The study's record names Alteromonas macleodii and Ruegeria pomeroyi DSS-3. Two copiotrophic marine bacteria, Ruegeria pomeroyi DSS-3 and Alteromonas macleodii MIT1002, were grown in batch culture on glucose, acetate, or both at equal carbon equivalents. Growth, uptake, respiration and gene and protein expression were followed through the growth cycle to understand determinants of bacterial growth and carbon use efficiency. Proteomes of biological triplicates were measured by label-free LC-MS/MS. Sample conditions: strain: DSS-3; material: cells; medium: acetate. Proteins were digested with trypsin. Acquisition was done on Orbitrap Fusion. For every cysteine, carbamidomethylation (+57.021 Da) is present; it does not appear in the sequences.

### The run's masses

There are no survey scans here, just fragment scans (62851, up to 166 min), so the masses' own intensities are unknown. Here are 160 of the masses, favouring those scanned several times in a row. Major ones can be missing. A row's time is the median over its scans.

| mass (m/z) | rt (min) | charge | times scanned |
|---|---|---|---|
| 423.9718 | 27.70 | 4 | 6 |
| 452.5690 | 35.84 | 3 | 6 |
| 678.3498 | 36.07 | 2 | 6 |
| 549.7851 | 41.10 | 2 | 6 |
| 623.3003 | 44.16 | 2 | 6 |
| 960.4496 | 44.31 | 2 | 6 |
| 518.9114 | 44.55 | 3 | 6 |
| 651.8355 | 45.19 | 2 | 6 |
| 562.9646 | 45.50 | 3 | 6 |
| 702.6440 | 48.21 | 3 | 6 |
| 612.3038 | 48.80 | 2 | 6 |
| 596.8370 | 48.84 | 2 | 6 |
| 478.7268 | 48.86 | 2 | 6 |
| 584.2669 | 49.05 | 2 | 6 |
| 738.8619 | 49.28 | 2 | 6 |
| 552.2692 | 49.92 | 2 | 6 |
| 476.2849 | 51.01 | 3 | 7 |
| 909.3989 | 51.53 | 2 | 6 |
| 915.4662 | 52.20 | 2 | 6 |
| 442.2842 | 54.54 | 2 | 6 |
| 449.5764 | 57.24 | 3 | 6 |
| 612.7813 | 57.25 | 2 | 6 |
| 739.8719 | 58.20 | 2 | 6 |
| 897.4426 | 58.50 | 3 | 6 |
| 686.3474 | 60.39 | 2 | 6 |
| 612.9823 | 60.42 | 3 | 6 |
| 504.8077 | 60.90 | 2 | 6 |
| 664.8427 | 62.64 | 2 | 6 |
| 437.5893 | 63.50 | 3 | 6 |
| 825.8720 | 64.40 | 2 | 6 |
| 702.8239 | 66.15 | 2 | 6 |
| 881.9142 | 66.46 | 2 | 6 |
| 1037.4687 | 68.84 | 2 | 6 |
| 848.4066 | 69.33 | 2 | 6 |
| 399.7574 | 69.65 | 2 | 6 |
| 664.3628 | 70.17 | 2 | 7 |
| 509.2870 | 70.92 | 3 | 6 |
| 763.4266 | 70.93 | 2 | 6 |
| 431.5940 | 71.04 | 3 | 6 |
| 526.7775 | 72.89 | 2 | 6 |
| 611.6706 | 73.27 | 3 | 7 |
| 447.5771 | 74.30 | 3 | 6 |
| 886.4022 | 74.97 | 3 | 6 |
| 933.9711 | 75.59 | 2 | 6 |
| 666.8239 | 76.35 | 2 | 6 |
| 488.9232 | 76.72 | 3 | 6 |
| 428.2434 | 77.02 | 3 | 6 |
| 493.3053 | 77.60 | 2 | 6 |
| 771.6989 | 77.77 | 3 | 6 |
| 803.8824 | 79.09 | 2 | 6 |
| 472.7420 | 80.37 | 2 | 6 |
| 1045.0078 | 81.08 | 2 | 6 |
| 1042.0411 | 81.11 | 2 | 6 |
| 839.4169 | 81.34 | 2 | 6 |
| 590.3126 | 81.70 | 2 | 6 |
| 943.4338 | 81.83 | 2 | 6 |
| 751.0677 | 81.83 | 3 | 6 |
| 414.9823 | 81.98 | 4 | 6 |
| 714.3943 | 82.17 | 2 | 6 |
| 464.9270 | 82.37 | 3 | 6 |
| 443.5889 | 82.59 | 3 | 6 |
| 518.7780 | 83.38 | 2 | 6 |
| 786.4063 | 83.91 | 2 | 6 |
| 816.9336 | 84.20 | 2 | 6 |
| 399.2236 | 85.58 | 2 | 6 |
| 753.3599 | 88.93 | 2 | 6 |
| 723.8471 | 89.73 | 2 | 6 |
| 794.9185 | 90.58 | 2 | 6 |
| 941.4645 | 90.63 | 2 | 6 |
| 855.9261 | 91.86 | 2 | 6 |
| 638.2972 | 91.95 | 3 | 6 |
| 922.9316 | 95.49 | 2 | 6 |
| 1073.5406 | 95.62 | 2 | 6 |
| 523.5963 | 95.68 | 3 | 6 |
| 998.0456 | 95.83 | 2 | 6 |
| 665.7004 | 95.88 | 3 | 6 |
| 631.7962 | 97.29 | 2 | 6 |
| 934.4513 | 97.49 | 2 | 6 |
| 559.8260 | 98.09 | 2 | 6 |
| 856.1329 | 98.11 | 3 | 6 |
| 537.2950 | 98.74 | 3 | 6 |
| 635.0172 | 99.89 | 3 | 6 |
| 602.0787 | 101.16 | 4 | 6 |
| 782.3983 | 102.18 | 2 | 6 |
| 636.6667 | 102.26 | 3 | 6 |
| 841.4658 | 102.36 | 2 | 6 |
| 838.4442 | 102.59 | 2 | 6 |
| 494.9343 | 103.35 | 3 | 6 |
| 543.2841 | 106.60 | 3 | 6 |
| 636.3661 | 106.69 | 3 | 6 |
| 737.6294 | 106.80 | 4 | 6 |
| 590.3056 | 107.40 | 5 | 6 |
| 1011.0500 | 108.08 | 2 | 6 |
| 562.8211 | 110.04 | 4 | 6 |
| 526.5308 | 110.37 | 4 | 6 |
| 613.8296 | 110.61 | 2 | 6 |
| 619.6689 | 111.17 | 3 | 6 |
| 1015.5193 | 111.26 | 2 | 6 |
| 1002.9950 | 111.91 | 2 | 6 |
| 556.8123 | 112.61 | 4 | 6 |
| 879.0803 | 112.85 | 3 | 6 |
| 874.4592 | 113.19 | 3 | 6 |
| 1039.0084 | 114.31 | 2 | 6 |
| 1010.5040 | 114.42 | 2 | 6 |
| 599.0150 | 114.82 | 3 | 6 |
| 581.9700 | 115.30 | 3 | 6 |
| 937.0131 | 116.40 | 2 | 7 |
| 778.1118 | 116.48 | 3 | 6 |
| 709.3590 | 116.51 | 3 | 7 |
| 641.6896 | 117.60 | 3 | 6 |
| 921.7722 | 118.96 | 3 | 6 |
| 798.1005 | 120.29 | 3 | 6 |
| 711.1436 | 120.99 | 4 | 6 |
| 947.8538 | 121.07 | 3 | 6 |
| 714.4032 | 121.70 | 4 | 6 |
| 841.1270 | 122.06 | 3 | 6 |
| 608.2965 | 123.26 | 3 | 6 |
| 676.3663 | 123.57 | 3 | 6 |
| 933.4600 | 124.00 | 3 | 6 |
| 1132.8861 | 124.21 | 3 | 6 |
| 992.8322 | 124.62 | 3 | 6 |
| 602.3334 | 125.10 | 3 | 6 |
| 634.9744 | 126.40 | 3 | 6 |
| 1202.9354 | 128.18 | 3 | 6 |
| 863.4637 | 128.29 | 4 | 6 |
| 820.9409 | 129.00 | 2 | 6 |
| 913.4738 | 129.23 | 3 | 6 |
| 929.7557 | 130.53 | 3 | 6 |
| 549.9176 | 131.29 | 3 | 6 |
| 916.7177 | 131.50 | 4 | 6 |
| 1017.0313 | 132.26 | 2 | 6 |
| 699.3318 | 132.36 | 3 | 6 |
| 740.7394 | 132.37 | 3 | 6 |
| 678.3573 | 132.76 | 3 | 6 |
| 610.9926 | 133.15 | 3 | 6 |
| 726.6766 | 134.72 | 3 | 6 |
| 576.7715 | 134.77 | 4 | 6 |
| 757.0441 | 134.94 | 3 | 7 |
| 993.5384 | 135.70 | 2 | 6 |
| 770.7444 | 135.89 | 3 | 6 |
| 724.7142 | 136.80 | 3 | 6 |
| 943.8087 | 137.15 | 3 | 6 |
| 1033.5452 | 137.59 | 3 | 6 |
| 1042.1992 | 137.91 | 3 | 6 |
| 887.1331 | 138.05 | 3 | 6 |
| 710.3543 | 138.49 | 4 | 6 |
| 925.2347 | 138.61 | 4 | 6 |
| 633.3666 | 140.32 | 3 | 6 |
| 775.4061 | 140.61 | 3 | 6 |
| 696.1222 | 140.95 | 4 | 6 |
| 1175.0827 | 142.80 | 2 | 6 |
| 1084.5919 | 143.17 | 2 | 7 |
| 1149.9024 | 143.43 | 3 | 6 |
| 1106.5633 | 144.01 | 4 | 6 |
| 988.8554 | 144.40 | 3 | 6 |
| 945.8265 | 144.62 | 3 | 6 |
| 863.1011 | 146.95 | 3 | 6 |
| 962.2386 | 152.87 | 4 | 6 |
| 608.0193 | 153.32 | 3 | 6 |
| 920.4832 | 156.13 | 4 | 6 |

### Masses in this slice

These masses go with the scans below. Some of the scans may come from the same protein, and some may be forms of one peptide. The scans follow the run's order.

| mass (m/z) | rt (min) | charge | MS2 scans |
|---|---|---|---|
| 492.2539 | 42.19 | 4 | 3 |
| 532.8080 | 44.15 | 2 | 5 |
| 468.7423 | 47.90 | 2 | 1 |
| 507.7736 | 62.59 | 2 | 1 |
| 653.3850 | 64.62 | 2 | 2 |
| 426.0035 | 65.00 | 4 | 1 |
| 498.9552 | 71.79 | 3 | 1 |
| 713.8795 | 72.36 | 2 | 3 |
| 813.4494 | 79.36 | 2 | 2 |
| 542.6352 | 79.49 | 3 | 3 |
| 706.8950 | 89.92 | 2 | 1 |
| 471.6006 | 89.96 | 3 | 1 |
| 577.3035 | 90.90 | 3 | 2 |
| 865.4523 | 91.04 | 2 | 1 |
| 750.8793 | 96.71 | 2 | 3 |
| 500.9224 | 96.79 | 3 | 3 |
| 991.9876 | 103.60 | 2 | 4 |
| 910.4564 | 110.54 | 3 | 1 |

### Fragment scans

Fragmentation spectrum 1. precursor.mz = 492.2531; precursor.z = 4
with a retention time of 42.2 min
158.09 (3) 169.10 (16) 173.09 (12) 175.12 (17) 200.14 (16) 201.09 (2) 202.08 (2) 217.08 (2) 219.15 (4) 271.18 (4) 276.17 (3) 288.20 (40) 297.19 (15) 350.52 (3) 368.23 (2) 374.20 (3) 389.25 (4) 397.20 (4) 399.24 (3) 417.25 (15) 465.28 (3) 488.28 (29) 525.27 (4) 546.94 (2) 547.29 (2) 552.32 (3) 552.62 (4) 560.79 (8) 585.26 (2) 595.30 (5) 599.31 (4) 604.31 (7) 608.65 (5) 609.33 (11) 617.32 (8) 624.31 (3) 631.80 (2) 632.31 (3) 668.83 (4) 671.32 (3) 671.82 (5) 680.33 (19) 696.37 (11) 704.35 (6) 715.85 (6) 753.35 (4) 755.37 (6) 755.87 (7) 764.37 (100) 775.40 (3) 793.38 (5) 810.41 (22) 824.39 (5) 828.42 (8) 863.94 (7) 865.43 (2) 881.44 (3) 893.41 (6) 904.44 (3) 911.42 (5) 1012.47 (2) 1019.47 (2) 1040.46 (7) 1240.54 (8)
Assignments:
mz,ion
175.12,y1 +R
288.20,y2 +I
417.25,y3 +E
488.28,y4 +A
617.32,y5 +E
704.35,y6 +S
775.40,y7 +A
904.44,y8 +E
1019.47,y9 +D
631.80,y11(2+) +SR
680.33,y12(2+) +P
715.85,y13(2+) +A
764.37,y14(2+) +P
828.42,y15(2+) +K
552.62,y15(3+)
863.94,y16(2+) +A
608.65,y17(3+) +P
158.09,y1-NH3
271.18,y2-NH3
399.24,y3-H2O
599.31,y5-H2O
671.32,y12-H2O(2+)
671.82,y12-NH3(2+)
755.37,y14-H2O(2+)
755.87,y14-NH3(2+)
169.10,int(AP)
173.09,int(EA-CO)
200.14,int(AK)
201.09,int(EA)
217.08,int(SE)
297.19,int(PAK)
368.23,int(APAK)
465.28,int(PAKPA)
585.26,int(PSRDE)
624.31,int(PAPSRD)
632.31,y11(2+)+i
ID: AAPAKPAPSRDEASEAEIR
Assignment confidence: 99%

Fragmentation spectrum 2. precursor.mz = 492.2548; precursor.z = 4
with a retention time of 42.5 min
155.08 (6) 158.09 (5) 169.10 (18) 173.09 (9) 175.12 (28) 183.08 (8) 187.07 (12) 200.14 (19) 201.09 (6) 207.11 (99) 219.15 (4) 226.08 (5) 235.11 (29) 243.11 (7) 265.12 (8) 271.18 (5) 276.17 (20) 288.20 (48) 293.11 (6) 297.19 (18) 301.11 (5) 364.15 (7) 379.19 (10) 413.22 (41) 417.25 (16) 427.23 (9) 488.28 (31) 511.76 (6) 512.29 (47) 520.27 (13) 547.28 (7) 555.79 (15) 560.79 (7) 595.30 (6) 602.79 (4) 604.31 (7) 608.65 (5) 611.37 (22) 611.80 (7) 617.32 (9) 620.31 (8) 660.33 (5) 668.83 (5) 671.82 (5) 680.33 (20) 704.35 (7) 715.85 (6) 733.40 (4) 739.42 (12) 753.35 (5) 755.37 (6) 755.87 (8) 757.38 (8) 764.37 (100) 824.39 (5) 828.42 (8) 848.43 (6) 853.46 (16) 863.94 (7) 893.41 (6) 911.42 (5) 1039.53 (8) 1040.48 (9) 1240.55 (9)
The same precursor as scan 1 and at about the same time. Recurring here: that scan's y5, y6, y12(2+), y13(2+), y14(2+), y15(2+), y16(2+) and y17(3+).
Assignments:
mz,ion
175.12,y1 +R
288.20,y2 +I
417.25,y3 +E
488.28,y4 +A
617.32,y5 +E
704.35,y6 +S
680.33,y12(2+)
715.85,y13(2+) +A
764.37,y14(2+) +P
828.42,y15(2+) +K
863.94,y16(2+) +A
608.65,y17(3+) +P
158.09,y1-NH3
271.18,y2-NH3
757.38,y7-H2O
379.19,y7-H2O(2+)
671.82,y12-NH3(2+)
755.37,y14-H2O(2+)
755.87,y14-NH3(2+)
297.19,int(PAK)
ID: AAPAKPAPSRDEASEAEIR
Assignment confidence: 99%
Likely also present: AYEAGENQVVHTR, charge 3, m/z 491.91; its peaks: b2 235.11, y2 276.17, b3 364.15, y3 413.22, y4 512.29, y6 739.42, y7 853.46, y9 1039.53

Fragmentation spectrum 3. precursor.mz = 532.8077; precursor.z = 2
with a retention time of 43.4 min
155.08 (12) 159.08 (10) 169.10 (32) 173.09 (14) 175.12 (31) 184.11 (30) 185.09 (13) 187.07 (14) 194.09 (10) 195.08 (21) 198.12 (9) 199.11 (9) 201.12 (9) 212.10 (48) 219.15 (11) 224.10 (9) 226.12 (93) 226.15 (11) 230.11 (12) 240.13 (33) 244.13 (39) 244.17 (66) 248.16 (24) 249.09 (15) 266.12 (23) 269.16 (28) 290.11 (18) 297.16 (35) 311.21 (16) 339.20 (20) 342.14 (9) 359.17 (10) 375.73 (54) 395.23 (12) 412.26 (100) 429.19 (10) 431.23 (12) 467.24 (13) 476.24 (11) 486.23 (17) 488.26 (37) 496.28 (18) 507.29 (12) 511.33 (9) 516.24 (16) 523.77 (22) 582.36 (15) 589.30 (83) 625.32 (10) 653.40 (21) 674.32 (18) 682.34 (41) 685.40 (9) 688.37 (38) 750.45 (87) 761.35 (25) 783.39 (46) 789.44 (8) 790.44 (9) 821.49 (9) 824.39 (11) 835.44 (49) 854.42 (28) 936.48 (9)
Assignments:
mz,ion
244.17,y2 +PK
412.26,y4 +PA
511.33,y5 +V
582.36,y6 +A
653.40,y7 +A
750.45,y8 +P
375.73,y8(2+)
821.49,y9 +A
244.13,b3 +AAT
395.23,y4-NH3
226.12,b3-H2O
297.16,b4-H2O
240.13,int(APA)
339.20,int(PAAV)
507.29,int(PAAVPA)
ID: AATAPAAVPAPK
Assignment confidence: 99%
Likely also present: NPATGETFTK, charge 2, m/z 533.26; its peaks: b2 212.10, y2 248.16, y4 496.28, y5 625.32, y6 682.34, y7 783.39, y8 854.42

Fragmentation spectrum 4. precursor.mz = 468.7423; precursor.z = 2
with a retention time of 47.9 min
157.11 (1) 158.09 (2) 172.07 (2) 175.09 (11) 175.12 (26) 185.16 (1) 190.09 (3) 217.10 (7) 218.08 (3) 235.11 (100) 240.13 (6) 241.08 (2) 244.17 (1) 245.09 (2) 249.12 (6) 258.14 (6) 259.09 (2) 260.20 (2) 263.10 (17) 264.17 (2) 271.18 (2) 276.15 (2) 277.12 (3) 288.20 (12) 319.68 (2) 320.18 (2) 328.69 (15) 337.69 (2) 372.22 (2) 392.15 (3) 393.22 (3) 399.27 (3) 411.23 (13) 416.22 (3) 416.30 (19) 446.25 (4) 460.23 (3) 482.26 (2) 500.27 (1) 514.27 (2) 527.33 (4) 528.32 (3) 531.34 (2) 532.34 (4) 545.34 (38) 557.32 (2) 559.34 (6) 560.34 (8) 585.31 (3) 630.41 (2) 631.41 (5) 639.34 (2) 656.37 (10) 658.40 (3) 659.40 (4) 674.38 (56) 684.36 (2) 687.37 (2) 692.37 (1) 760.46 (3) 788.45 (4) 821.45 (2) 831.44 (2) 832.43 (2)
Assignments:
mz,ion
175.12,y1 +R
288.20,y2 +I
416.30,y3 +K
545.34,y4 +E
674.38,y5 +E
337.69,y5(2+)
821.45,y6 +F
411.23,y6(2+)
263.10,b2 +DF
392.15,b3 +E
157.11,y1-H2O
158.09,y1-NH3
271.18,y2-NH3
399.27,y3-NH3
527.33,y4-H2O
264.17,y4-H2O(2+)
656.37,y5-H2O
328.69,y5-H2O(2+)
245.09,b2-H2O
235.11,a2
240.13,int(EK-H2O)
241.08,int(EE-H2O)
249.12,int(FE-CO)
258.14,int(EK)
259.09,int(EE)
277.12,int(FE)
500.27,int(EEKI)
ID: DFEEKIR
Assignment confidence: 99%

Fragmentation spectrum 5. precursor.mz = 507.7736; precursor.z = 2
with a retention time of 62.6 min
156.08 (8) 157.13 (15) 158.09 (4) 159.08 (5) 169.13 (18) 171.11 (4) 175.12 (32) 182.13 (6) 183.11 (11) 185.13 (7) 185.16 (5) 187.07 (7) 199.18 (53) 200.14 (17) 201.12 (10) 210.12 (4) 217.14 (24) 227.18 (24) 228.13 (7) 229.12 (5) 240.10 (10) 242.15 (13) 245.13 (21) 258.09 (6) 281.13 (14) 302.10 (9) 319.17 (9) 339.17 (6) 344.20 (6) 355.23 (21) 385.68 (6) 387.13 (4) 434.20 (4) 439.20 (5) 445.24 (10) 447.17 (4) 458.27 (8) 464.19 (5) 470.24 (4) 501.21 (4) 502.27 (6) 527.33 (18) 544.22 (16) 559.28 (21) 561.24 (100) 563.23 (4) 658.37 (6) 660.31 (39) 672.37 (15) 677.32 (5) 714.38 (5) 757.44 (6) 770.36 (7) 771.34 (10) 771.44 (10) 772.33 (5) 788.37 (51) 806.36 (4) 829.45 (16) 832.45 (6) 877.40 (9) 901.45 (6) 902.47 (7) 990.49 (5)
Assignments:
mz,ion
175.12,y1 +R
464.19,y3 +CE
561.24,y4 +P
281.13,y4(2+)
660.31,y5 +V
788.37,y6 +Q
901.45,y7 +L
227.18,b2 +LL
355.23,b3 +Q
158.09,y1-NH3
447.17,y3-NH3
544.22,y4-NH3
770.36,y6-H2O
771.34,y6-NH3
385.68,y6-H2O(2+)
199.18,a2
200.14,int(QV-CO)
228.13,int(QV)
242.15,int(LQ)
387.13,int(PCE)
ID: LLQVPCER
Assignment confidence: 99%

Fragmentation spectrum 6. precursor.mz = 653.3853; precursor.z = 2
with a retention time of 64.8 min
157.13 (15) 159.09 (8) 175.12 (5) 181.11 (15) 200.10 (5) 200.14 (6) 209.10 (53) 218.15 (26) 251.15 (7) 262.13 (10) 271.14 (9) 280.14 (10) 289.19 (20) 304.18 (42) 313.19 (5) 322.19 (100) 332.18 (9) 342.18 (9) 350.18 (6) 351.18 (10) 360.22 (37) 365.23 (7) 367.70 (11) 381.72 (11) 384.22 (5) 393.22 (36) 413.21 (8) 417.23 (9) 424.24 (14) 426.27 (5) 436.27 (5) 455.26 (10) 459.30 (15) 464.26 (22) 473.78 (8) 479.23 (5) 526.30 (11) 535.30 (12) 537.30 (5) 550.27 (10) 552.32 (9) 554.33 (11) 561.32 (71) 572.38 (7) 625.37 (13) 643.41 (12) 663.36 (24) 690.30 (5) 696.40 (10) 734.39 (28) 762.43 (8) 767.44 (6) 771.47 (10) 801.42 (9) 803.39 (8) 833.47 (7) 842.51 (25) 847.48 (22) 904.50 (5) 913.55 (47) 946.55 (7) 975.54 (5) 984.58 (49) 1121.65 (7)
Assignments:
mz,ion
218.15,y2 +AK
289.19,y3 +A
360.22,y4 +A
459.30,y5 +V
572.38,y6 +L
643.41,y7 +A
771.47,y8 +Q
842.51,y9 +A
913.55,y10 +A
984.58,y11 +A
1121.65,y12 +H
561.32,y12(2+)
322.19,b3 +AIH
393.22,b4 +A
464.26,b5 +A
535.30,b6 +A
663.36,b7 +Q
332.18,b7(2+)
734.39,b8 +A
367.70,b8(2+)
847.48,b9 +L
424.24,b9(2+)
946.55,b10 +V
473.78,b10(2+)
200.14,y2-H2O
304.18,b3-H2O
157.13,a2
365.23,a4
436.27,a5
181.11,int(HA-CO)
200.10,int(AQ)
209.10,int(HA)
251.15,int(IH)
271.14,int(AAQ)
280.14,int(HAA)
313.19,int(QAL)
342.18,int(AAAQ)
351.18,int(HAAA)
384.22,int(AQAL)
ID: AIHAAAQALVAAAK
Assignment confidence: 99%

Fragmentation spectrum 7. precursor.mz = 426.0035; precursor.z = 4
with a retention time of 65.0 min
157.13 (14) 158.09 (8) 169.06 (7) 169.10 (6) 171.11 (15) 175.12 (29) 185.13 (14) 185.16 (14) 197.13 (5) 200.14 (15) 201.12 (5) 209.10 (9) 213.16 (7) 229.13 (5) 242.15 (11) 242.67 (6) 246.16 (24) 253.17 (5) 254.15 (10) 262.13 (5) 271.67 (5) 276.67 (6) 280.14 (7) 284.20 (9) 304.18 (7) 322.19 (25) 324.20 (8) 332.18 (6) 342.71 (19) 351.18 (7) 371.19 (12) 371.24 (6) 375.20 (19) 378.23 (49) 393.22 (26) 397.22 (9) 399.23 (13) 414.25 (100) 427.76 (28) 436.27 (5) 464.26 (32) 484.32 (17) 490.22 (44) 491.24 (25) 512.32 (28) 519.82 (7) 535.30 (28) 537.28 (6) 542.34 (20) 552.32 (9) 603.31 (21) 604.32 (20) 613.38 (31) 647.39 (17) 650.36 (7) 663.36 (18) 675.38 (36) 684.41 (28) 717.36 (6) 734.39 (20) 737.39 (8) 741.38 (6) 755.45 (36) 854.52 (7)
Relative to scan 6, this peptide measures about 395.23 Da heavier. The peaks in common include scan 6's b3, b4, b5, b6, b7, b7(2+) and b8. Moved by the same mass: that scan's y2 to 613.38 (y6 here), y3 to 684.41 (y7 here), y4 to 755.45 (y8 here), y5 to 854.52 (y9 here).
Assignments:
mz,ion
175.12,y1 +R
246.16,y2 +A
414.25,y4 +PA
542.34,y5 +K
271.67,y5(2+)
613.38,y6 +A
684.41,y7 +A
342.71,y7(2+)
755.45,y8 +A
378.23,y8(2+)
854.52,y9 +V
427.76,y9(2+)
519.82,y11(2+) +AL
185.13,b2 +AI
322.19,b3 +H
393.22,b4 +A
464.26,b5 +A
535.30,b6 +A
663.36,b7 +Q
332.18,b7(2+)
734.39,b8 +A
158.09,y1-NH3
229.13,y2-NH3
397.22,y4-NH3
304.18,b3-H2O
717.36,b8-NH3
157.13,a2
436.27,a5
169.10,int(PA)
171.11,int(VA)
185.16,int(LV-CO)
200.14,int(AK)
209.10,int(HA)
213.16,int(LV)
242.15,int(VAA)
280.14,int(HAA)
284.20,int(ALV)
351.18,int(HAAA)
ID: AIHAAAQALVAAAKPAAR
Assignment confidence: 99%
Likely also present: LREIYLDEAR, charge 3, m/z 426.57; its peaks: y3 375.20, b3 399.23, y4 490.22, b4 512.32, y5 603.31, b5 675.38

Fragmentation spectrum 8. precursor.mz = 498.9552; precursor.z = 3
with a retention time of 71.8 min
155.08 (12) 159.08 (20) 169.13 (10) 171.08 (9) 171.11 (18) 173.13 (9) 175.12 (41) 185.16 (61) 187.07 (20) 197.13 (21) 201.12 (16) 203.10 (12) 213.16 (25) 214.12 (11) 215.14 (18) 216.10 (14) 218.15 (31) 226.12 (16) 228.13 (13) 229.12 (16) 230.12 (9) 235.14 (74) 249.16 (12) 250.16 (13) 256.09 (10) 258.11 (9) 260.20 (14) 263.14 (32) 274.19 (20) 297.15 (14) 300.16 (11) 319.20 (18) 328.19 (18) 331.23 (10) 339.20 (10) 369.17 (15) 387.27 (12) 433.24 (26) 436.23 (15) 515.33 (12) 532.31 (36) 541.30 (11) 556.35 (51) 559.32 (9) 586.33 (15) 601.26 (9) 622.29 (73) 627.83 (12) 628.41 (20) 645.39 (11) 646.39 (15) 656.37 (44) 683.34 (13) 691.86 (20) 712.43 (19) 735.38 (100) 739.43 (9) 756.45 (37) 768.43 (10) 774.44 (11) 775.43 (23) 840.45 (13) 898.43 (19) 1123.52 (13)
Assignments:
mz,ion
218.15,y2 +AK
331.23,y3 +L
250.16,y5(2+) +PA
556.35,y6 +G
712.43,y8 +GV
541.30,b5
840.45,b8 +IEG
201.12,y2-NH3
171.11,a2
ID: TPVKDIEGVGPALAK
Assignment confidence: 90%
Likely also present: VYLGENFR, charge 2, m/z 499.26; its peaks: y1 175.12, b2 263.14, b4 433.24, y3 436.23, y5 622.29, y6 735.38

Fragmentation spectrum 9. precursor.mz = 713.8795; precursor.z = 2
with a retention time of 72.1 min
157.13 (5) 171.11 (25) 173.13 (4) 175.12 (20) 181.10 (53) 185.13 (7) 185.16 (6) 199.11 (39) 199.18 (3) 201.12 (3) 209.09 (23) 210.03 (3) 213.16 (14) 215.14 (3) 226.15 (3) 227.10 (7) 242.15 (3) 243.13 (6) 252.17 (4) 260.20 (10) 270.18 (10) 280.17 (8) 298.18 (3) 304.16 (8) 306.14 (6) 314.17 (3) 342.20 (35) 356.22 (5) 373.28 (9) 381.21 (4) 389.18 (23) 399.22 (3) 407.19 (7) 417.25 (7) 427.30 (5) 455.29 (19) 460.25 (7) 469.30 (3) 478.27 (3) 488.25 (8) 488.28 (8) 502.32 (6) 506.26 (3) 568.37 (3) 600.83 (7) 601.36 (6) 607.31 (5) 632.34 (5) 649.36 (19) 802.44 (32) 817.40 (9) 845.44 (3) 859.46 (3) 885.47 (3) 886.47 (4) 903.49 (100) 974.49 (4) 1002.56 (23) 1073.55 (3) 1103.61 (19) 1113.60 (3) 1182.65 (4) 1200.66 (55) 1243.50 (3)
Assignments:
mz,ion
175.12,y1 +R
304.16,y2 +E
417.25,y3 +I
488.28,y4 +A
802.44,y7 +SNL
903.49,y8 +T
1002.56,y9 +V
1103.61,y10 +T
1200.66,y11 +P
600.83,y11(2+)
649.36,y12(2+) +P
227.10,b2 +EP
885.47,y8-H2O
1182.65,y11-H2O
209.09,b2-H2O
306.14,b3-H2O
407.19,b4-H2O
506.26,b5-H2O
607.31,b6-H2O
199.11,a2
157.13,int(LA-CO)
173.13,int(TV-CO)
185.13,int(LA)
201.12,int(TV)
215.14,int(IE-CO)
243.13,int(IE)
280.17,int(PTV-H2O)
298.18,int(PTV)
399.22,int(PTVT)
886.47,y8-H2O+i
ID: EPPTVTSNLAIER
Assignment confidence: 99%

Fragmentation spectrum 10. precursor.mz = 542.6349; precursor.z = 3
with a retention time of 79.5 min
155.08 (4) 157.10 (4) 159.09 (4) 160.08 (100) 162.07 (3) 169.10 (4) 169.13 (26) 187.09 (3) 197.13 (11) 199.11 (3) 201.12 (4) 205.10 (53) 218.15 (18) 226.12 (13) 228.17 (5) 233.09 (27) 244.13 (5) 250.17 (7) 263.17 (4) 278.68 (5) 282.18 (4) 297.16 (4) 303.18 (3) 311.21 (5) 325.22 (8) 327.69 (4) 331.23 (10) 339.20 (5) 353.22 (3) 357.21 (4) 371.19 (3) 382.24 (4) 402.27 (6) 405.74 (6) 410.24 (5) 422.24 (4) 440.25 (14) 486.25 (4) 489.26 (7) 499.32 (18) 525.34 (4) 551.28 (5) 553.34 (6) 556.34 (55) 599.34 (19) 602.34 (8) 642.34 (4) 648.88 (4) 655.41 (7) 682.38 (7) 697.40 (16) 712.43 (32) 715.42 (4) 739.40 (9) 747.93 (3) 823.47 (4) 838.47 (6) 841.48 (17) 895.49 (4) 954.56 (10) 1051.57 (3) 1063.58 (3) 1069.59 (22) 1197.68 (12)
Relative to scan 8, this peptide measures about 131.04 Da heavier. The peaks in common include that scan's y2, y3, y5(2+), y6 and y8.
Assignments:
mz,ion
218.15,y2 +AK
331.23,y3 +L
402.27,y4 +A
499.32,y5 +P
250.17,y5(2+)
556.34,y6 +G
278.68,y6(2+)
655.41,y7 +V
712.43,y8 +G
841.48,y9 +E
954.56,y10 +I
1069.59,y11 +D
1197.68,y12 +K
599.34,y12(2+)
648.88,y13(2+) +V
697.40,y14(2+) +P
747.93,y15(2+) +T
233.09,b2 +MT
201.12,y2-NH3
823.47,y9-H2O
1051.57,y11-H2O
205.10,a2
155.08,int(GP)
157.10,int(GV)
169.10,int(PA)
169.13,int(PV-CO)
197.13,int(PV)
199.11,int(TP)
226.12,int(GPA)
228.17,int(VK)
244.13,int(KD)
282.18,int(PAL)
325.22,int(PVK)
339.20,int(GPAL)
353.22,int(PALA)
357.21,int(KDI)
440.25,int(PVKD)
486.25,int(KDIE)
553.34,int(PVKDI)
682.38,int(PVKDIE)
ID: MTPVKDIEGVGPALAK
Assignment confidence: 99%

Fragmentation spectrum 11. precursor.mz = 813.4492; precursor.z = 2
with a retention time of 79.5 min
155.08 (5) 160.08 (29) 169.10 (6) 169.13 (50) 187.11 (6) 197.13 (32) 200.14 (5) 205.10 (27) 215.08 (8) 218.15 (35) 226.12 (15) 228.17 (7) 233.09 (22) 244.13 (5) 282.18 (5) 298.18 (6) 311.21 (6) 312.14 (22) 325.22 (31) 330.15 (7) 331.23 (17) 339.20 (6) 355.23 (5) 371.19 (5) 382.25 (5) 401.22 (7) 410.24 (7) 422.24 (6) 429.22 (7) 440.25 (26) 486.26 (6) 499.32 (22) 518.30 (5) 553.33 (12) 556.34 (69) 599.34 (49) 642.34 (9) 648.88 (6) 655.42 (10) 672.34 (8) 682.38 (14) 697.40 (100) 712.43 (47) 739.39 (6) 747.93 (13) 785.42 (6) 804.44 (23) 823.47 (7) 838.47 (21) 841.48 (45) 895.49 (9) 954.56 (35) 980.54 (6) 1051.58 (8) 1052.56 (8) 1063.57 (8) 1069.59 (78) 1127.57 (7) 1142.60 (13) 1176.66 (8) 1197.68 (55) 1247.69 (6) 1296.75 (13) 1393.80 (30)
The same neutral mass as scan 10, in a different charge state and at about the same time. The peaks in common include that scan's y9, y10, y11, y12, y12(2+), y13(2+), y14(2+) and y15(2+).
Assignments:
mz,ion
218.15,y2 +AK
331.23,y3 +L
499.32,y5 +PA
556.34,y6 +G
655.42,y7 +V
712.43,y8 +G
841.48,y9 +E
954.56,y10 +I
1069.59,y11 +D
1197.68,y12 +K
599.34,y12(2+)
1296.75,y13 +V
648.88,y13(2+)
1393.80,y14 +P
697.40,y14(2+)
747.93,y15(2+) +T
233.09,b2 +MT
330.15,b3 +P
429.22,b4 +V
672.34,b6 +KD
785.42,b7 +I
1127.57,b11
200.14,y2-H2O
823.47,y9-H2O
1051.58,y11-H2O
215.08,b2-H2O
312.14,b3-H2O
205.10,a2
401.22,a4
804.44,precursor-H2O(2+)
155.08,int(GP)
169.10,int(PA)
169.13,int(PV-CO)
197.13,int(PV)
226.12,int(GPA)
228.17,int(VK)
244.13,int(KD)
282.18,int(PAL)
298.18,int(TPV)
325.22,int(PVK)
339.20,int(GPAL)
440.25,int(PVKD)
486.26,int(KDIE)
553.33,int(PVKDI)
682.38,int(PVKDIE)
ID: MTPVKDIEGVGPALAK
Assignment confidence: 99%

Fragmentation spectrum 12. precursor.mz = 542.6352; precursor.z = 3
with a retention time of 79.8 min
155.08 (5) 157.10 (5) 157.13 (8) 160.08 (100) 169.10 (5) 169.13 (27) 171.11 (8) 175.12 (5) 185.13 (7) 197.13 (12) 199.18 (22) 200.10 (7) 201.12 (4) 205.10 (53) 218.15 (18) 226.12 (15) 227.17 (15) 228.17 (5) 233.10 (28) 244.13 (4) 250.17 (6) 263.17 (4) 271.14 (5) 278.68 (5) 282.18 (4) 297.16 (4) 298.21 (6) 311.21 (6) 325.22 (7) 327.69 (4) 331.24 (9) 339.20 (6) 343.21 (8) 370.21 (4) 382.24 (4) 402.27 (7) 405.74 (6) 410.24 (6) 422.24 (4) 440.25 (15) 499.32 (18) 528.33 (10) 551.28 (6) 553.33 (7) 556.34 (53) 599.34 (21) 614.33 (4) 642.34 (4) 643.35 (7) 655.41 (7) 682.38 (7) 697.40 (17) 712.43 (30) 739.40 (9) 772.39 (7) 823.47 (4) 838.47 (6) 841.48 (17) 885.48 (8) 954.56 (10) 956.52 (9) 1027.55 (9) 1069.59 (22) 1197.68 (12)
The same neutral mass as scan 11, in a different charge state and at about the same time. Recurring here: that scan's y7, y8, y9, y10, y11, y12, y12(2+) and y14(2+).
Assignments:
mz,ion
218.15,y2 +AK
331.24,y3 +L
402.27,y4 +A
499.32,y5 +P
250.17,y5(2+)
556.34,y6 +G
278.68,y6(2+)
655.41,y7 +V
712.43,y8 +G
841.48,y9 +E
954.56,y10 +I
1069.59,y11 +D
1197.68,y12 +K
599.34,y12(2+)
697.40,y14(2+) +PV
233.10,b2 +MT
201.12,y2-NH3
823.47,y9-H2O
205.10,a2
155.08,int(GP)
157.10,int(GV)
157.13,int(AL-CO)
169.10,int(PA)
169.13,int(PV-CO)
185.13,int(AL)
197.13,int(PV)
226.12,int(GPA)
228.17,int(VK)
244.13,int(KD)
282.18,int(PAL)
325.22,int(PVK)
339.20,int(GPAL)
440.25,int(PVKD)
553.33,int(PVKDI)
682.38,int(PVKDIE)
ID: MTPVKDIEGVGPALAK
Assignment confidence: 99%
Likely also present: LLAVAQAALEDGKPAR, charge 3, m/z 541.65; its peaks: y1 175.12, b2 227.17, b3 298.21, y3 343.21, y5 528.33, y6 643.35, y7 772.39, y8 885.48, y9 956.52, y10 1027.55

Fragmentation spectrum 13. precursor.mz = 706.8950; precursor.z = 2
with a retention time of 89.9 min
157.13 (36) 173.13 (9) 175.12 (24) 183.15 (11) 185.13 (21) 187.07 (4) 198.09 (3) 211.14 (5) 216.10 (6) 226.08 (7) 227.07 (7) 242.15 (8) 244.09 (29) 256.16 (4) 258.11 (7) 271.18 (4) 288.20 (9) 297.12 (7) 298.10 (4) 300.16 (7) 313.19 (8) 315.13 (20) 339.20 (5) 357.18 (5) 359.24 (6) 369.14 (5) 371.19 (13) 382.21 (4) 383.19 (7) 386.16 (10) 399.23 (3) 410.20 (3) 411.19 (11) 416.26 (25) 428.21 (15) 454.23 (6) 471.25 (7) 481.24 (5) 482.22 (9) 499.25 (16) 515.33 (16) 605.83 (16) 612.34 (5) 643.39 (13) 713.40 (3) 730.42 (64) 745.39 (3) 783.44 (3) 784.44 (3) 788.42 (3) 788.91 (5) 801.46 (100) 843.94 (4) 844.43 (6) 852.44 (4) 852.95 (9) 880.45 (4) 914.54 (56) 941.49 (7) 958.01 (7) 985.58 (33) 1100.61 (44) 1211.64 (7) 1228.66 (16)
Assignments:
mz,ion
175.12,y1 +R
288.20,y2 +I
359.24,y3 +A
416.26,y4 +G
515.33,y5 +V
643.39,y6 +Q
730.42,y7 +S
801.46,y8 +A
914.54,y9 +L
985.58,y10 +A
1100.61,y11 +D
1228.66,y12 +Q
185.13,b2 +AI
313.19,b3 +Q
428.21,b4 +D
499.25,b5 +A
612.34,b6 +L
271.18,y2-NH3
399.23,y4-NH3
713.40,y7-NH3
783.44,y8-H2O
784.44,y8-NH3
1211.64,y12-NH3
605.83,y12-H2O(2+)
410.20,b4-H2O
411.19,b4-NH3
481.24,b5-H2O
482.22,b5-NH3
880.45,b9-H2O
157.13,a2
471.25,a5
187.07,int(DA)
198.09,int(SQ-H2O)
216.10,int(SQ)
242.15,int(IQ)
244.09,int(QD)
256.16,int(ALA)
300.16,int(DAL)
315.13,int(QDA)
357.18,int(IQD)
371.19,int(DALA)
ID: AIQDALASQVGAIR
Assignment confidence: 99%

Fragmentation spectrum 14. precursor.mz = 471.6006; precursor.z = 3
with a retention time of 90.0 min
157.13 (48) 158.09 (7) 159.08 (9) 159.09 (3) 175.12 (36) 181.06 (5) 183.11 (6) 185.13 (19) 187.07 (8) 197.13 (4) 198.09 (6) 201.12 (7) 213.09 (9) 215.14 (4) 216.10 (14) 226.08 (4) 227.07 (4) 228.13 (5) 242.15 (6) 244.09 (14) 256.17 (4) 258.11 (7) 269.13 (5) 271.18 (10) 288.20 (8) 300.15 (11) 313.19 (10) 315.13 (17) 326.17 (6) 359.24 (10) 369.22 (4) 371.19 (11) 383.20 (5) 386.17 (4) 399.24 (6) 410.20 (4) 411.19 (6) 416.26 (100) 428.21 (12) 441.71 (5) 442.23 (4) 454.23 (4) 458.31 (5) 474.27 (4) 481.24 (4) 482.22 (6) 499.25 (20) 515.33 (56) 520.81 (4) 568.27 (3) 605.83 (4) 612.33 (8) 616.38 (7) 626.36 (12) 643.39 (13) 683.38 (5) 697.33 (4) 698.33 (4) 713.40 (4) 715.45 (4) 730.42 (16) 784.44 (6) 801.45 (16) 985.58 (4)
Same neutral mass as scan 13, in a different charge state and at about the same time. Shared peaks include that scan's y2, y3, y4, y5, y6, y7, y8 and y10.
Assignments:
mz,ion
175.12,y1 +R
288.20,y2 +I
359.24,y3 +A
416.26,y4 +G
515.33,y5 +V
643.39,y6 +Q
730.42,y7 +S
801.45,y8 +A
985.58,y10 +AL
185.13,b2 +AI
313.19,b3 +Q
428.21,b4 +D
499.25,b5 +A
612.33,b6 +L
683.38,b7 +A
158.09,y1-NH3
271.18,y2-NH3
399.24,y4-NH3
626.36,y6-NH3
713.40,y7-NH3
605.83,y12-H2O(2+)
410.20,b4-H2O
411.19,b4-NH3
481.24,b5-H2O
482.22,b5-NH3
157.13,a2
159.08,int(AS)
187.07,int(DA)
198.09,int(SQ-H2O)
216.10,int(SQ)
228.13,int(QV)
242.15,int(IQ)
244.09,int(QD)
256.17,int(ALA)
300.15,int(DAL)
315.13,int(QDA)
371.19,int(DALA)
ID: AIQDALASQVGAIR
Assignment confidence: 99%

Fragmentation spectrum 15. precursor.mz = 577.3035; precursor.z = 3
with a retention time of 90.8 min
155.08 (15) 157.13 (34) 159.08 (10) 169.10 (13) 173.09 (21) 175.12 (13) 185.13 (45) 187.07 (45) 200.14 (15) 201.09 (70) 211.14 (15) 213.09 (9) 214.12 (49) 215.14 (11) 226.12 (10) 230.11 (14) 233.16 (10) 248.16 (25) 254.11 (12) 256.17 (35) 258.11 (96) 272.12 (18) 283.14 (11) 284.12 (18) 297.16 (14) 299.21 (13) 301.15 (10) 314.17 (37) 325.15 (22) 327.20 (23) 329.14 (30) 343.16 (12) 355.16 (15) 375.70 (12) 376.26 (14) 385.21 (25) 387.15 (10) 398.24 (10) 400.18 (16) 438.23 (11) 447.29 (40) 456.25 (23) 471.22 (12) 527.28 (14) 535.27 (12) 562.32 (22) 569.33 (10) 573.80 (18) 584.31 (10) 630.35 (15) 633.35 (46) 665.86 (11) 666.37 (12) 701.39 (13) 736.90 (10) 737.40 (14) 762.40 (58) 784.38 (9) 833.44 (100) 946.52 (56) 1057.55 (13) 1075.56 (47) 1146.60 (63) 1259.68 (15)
Assignments:
mz,ion
248.16,y2 +TK
376.26,y3 +K
447.29,y4 +A
562.32,y5 +D
633.35,y6 +A
762.40,y7 +E
833.44,y8 +A
946.52,y9 +L
1075.56,y10 +E
1146.60,y11 +A
573.80,y11(2+)
1259.68,y12 +L
630.35,y12(2+)
665.86,y13(2+) +A
701.39,y14(2+) +A
736.90,y15(2+) +A
258.11,b3 +AGE
329.14,b4 +A
400.18,b5 +A
471.22,b6 +A
584.31,b7 +L
784.38,b9 +AE
1057.55,y10-H2O
230.11,a3
301.15,a4
157.13,int(AL-CO)
159.08,int(GE-CO)
173.09,int(EA-CO)
185.13,int(AL)
187.07,int(GE)
200.14,int(AK)
201.09,int(EA)
214.12,int(AAA)
254.11,int(EAA-H2O)
256.17,int(AAL)
272.12,int(EAA)
314.17,int(LAE)
327.20,int(AAAL)
343.16,int(EAAA)
385.21,int(ALAE)
387.15,int(AEAD)
666.37,y13(2+)+i
737.40,y15(2+)+i
ID: AGEAAALAELAEADAKTK
Assignment confidence: 99%

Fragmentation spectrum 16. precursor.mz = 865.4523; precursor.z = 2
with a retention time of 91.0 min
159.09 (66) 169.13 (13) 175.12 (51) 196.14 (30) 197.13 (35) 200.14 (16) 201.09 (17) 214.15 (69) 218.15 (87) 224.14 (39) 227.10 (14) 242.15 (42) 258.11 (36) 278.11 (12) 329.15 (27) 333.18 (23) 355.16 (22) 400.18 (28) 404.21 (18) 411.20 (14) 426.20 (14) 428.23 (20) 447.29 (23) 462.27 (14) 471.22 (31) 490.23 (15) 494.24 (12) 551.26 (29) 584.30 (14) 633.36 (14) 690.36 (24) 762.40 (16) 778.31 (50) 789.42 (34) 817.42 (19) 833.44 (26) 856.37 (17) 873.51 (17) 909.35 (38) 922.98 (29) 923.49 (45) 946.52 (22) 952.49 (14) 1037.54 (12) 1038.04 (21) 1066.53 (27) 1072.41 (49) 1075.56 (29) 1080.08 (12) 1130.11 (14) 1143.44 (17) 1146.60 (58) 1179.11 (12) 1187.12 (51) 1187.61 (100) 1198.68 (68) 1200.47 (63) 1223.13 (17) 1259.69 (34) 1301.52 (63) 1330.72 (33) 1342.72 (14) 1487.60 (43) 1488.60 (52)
The same neutral mass as scan 15, at another charge and at about the same time. Shared peaks include scan 15's y4, y6, y7, y8, y9, y10, y11 and y12.
Assignments:
mz,ion
447.29,y4
633.36,y6 +AD
762.40,y7 +E
833.44,y8 +A
946.52,y9 +L
1075.56,y10 +E
1146.60,y11 +A
1259.69,y12 +L
1330.72,y13 +A
258.11,b3 +AGE
329.15,b4 +A
400.18,b5 +A
471.22,b6 +A
584.30,b7 +L
ID: AGEAAALAELAEADAKTK
Assignment confidence: 99%

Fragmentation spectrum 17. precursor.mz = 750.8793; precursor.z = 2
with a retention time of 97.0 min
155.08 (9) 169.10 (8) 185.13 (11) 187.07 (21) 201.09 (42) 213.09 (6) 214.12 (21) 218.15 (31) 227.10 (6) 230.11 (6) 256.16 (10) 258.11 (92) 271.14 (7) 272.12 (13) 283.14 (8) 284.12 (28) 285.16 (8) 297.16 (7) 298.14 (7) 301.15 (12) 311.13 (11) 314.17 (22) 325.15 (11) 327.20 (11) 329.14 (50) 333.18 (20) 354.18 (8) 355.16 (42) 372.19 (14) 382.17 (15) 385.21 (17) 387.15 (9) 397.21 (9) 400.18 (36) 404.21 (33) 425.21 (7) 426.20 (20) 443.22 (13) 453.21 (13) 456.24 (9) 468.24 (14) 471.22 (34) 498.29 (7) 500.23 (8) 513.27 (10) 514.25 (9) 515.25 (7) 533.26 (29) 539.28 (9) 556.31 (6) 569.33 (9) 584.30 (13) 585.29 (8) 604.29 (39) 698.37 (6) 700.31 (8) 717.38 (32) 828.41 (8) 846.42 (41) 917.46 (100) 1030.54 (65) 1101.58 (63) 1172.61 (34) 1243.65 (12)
Compared with scan 15, the neutral mass is about 229.14 Da lighter. Shared peaks include scan 15's b3, b4, b5, b6 and b7. Shifted by that mass: that scan's y4 to 218.15 (y2 here), y5 to 333.18 (y3 here), y6 to 404.21 (y4 here), y7 to 533.26 (y5 here), y8 to 604.29 (y6 here).
Assignments:
mz,ion
218.15,y2 +AK
333.18,y3 +D
404.21,y4 +A
533.26,y5 +E
604.29,y6 +A
717.38,y7 +L
846.42,y8 +E
917.46,y9 +A
1030.54,y10 +L
1101.58,y11 +A
1172.61,y12 +A
1243.65,y13 +A
258.11,b3 +AGE
329.14,b4 +A
400.18,b5 +A
471.22,b6 +A
584.30,b7 +L
515.25,y5-H2O
828.41,y8-H2O
311.13,b4-H2O
382.17,b5-H2O
453.21,b6-H2O
230.11,a3
301.15,a4
372.19,a5
443.22,a6
556.31,a7
185.13,int(AL)
187.07,int(GE)
201.09,int(EA)
214.12,int(AAA)
256.16,int(AAL)
272.12,int(EAA)
314.17,int(LAE)
327.20,int(AAAL)
385.21,int(ALAE)
387.15,int(AEAD)
ID: AGEAAALAELAEADAK
Assignment confidence: 99%

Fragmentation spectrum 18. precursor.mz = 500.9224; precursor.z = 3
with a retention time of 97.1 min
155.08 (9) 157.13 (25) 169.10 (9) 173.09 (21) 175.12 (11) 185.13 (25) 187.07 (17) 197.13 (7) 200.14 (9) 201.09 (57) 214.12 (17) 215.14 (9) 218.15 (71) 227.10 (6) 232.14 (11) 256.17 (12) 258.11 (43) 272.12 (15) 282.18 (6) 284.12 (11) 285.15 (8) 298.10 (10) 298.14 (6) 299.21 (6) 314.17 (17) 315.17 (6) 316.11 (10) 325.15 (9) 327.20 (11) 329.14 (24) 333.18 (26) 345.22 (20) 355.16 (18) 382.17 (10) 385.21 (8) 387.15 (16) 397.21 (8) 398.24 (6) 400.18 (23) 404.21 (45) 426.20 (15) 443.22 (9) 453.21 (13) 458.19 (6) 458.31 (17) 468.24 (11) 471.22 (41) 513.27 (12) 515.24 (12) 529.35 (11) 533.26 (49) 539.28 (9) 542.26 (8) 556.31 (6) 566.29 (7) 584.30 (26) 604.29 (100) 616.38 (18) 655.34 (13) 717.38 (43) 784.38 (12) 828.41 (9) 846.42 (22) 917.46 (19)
Same neutral mass as scan 17, at another charge and at about the same time. The peaks in common include that scan's y2, y3, y4, y5, y6, y7, y8 and y9.
Assignments:
mz,ion
218.15,y2 +AK
333.18,y3 +D
404.21,y4 +A
533.26,y5 +E
604.29,y6 +A
717.38,y7 +L
846.42,y8 +E
917.46,y9 +A
258.11,b3 +AGE
329.14,b4 +A
400.18,b5 +A
471.22,b6 +A
584.30,b7 +L
655.34,b8 +A
784.38,b9 +E
200.14,y2-H2O
315.17,y3-H2O
515.24,y5-H2O
828.41,y8-H2O
382.17,b5-H2O
453.21,b6-H2O
566.29,b7-H2O
443.22,a6
556.31,a7
157.13,int(AL-CO)
173.09,int(EA-CO)
185.13,int(AL)
187.07,int(GE)
201.09,int(EA)
214.12,int(AAA)
256.17,int(AAL)
272.12,int(EAA)
298.10,int(EAD-H2O)
314.17,int(LAE)
316.11,int(EAD)
327.20,int(AAAL)
385.21,int(ALAE)
387.15,int(AEAD)
ID: AGEAAALAELAEADAK
Assignment confidence: 99%

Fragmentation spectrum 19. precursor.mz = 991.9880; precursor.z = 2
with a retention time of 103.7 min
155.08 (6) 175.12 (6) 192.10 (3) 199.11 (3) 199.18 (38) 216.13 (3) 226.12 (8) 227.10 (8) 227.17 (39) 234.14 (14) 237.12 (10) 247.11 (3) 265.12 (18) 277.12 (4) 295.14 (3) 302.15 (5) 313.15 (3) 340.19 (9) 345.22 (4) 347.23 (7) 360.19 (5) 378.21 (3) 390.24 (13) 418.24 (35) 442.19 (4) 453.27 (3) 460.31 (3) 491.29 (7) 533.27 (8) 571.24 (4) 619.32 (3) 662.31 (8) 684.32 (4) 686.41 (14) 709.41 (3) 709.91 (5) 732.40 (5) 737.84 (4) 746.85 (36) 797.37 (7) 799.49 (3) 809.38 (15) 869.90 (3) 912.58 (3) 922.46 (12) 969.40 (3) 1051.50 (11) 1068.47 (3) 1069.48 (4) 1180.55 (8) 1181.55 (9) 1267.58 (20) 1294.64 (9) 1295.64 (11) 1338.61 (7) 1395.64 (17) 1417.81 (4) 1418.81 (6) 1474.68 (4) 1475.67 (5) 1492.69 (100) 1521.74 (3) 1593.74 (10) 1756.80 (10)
Assignments:
mz,ion
175.12,y1 +R
418.24,y4 +GSV
533.27,y5 +D
662.31,y6 +E
809.38,y7 +F
922.46,y8 +L
1051.50,y9 +E
1180.55,y10 +E
1267.58,y11 +S
1338.61,y12 +A
1395.64,y13 +G
1492.69,y14 +P
746.85,y14(2+)
1593.74,y15 +T
797.37,y15(2+)
1756.80,y16 +Y
227.17,b2 +LI
390.24,b3 +Y
491.29,b4 +T
1474.68,y14-H2O
1475.67,y14-NH3
737.84,y14-H2O(2+)
869.90,y16-H2O(2+)
199.18,a2
155.08,int(PG)
199.11,int(TP)
226.12,int(PGA)
237.12,int(YT-CO)
247.11,int(YT-H2O)
265.12,int(YT)
277.12,int(FE)
313.15,int(PGAS)
442.19,int(PGASE)
571.24,int(PGASEE)
ID: LIYTPGASEELFEDGSVR
Assignment confidence: 99%
Likely also present: ATFENPGDHVLLPEIISK, charge 2, m/z 990.52; its peaks: y2 234.14, y3 347.23, y4 460.31, y6 686.41, y7 799.49, y8 912.58, b9 969.40, b10 1068.47, b11 1181.55, b12 1294.64, y13 1417.81

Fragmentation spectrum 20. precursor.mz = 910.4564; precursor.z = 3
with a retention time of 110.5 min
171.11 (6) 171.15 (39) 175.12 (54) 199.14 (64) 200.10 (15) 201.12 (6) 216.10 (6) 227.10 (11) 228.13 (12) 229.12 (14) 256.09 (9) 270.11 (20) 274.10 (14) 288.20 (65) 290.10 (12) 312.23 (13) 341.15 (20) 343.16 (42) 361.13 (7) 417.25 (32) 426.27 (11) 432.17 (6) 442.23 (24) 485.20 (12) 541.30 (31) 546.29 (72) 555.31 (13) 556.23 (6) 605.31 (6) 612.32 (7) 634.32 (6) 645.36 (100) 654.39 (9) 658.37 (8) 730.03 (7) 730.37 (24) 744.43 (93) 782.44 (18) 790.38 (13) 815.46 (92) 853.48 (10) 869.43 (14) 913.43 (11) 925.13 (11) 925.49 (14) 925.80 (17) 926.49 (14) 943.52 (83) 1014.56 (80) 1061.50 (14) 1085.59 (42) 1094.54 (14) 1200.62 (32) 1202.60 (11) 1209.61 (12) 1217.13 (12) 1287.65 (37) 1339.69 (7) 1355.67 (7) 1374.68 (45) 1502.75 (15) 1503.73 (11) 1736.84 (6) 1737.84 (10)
Assignments:
mz,ion
175.12,y1 +R
288.20,y2 +I
417.25,y3 +E
546.29,y4 +E
645.36,y5 +V
744.43,y6 +V
815.46,y7 +A
943.52,y8 +Q
1014.56,y9 +A
1085.59,y10 +A
1200.62,y11 +D
1287.65,y12 +S
1374.68,y13 +S
1502.75,y15 +GA
199.14,b2 +VV
312.23,b3 +I
426.27,b4 +N
541.30,b5 +D
782.44,b8 +LGA
853.48,b9 +A
1355.67,b15
926.49,y8-NH3
1209.61,b13-H2O
171.15,a2
171.11,int(LG)
200.10,int(AQ)
201.12,int(DL-CO)
216.10,int(GTG)
228.13,int(IN)
229.12,int(DL)
256.09,int(TDG-H2O)
274.10,int(TDG)
290.10,int(SSD)
343.16,int(IND)
361.13,int(ASSD)
442.23,int(VIND)
ID: VVINDLGAATDGTGASSDAAQAVVEEIR
Assignment confidence: 99%

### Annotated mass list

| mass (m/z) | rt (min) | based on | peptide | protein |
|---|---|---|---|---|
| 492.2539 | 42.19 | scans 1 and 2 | AAPAKPAPSRDEASEAEIR | Helix-hairpin-helix DNA-binding motif class 1 domain-containing protein (Q5LR06) |
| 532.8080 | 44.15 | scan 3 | AATAPAAVPAPK | Helix-hairpin-helix DNA-binding motif class 1 domain-containing protein (Q5LR06) |
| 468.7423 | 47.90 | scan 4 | DFEEKIR | Helix-hairpin-helix DNA-binding motif class 1 domain-containing protein (Q5LR06) |
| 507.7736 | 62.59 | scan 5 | LLQVPCER | coxC |
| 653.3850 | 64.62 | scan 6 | AIHAAAQALVAAAK | Helix-hairpin-helix DNA-binding motif class 1 domain-containing protein (Q5LR06) |
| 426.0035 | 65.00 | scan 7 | AIHAAAQALVAAAKPAAR | Helix-hairpin-helix DNA-binding motif class 1 domain-containing protein (Q5LR06) |
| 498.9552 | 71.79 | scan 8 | TPVKDIEGVGPALAK | Helix-hairpin-helix DNA-binding motif class 1 domain-containing protein (Q5LR06) |
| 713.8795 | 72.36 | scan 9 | EPPTVTSNLAIER | Uncharacterized protein (Q5LNN7) |
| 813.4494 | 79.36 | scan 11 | MTPVKDIEGVGPALAK | Helix-hairpin-helix DNA-binding motif class 1 domain-containing protein (Q5LR06) |
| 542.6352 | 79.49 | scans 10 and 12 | MTPVKDIEGVGPALAK | Helix-hairpin-helix DNA-binding motif class 1 domain-containing protein (Q5LR06) |
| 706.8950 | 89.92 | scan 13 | AIQDALASQVGAIR | coxC |
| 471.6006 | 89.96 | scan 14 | AIQDALASQVGAIR | coxC |
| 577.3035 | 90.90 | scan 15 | AGEAAALAELAEADAKTK | Helix-hairpin-helix DNA-binding motif class 1 domain-containing protein (Q5LR06) |
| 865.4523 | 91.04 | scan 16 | AGEAAALAELAEADAKTK | Helix-hairpin-helix DNA-binding motif class 1 domain-containing protein (Q5LR06) |
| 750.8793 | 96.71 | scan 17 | AGEAAALAELAEADAK | Helix-hairpin-helix DNA-binding motif class 1 domain-containing protein (Q5LR06) |
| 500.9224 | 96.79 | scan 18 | AGEAAALAELAEADAK | Helix-hairpin-helix DNA-binding motif class 1 domain-containing protein (Q5LR06) |
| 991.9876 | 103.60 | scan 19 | LIYTPGASEELFEDGSVR | Uncharacterized protein (Q5LNN7) |
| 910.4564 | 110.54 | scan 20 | VVINDLGAATDGTGASSDAAQAVVEEIR | Oxidoreductase, short chain dehydrogenase/reductase family (Q5LS05) |

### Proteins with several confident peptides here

- Scans 1, 2, 3, 4, 6, 7, 8, 10, 11, 12, 15, 16, 17 and 18: 9 peptides of Helix-hairpin-helix DNA-binding motif class 1 domain-containing protein (SPO2326, Q5LR06). These scans cover residues 1-16, 50-67, 105-153 and 171-177 of its 206 residues.
- Scans 5, 13 and 14: 2 peptides of Carbon monoxide dehydrogenase operon C protein (coxC, Q5LQT6). These scans cover residues 257-264 and 358-371 of its 373 residues.
- Scans 9 and 19: 2 peptides of Uncharacterized protein (SPO3166, Q5LNN7). These scans cover residues 171-188 and 297-309 of its 315 residues.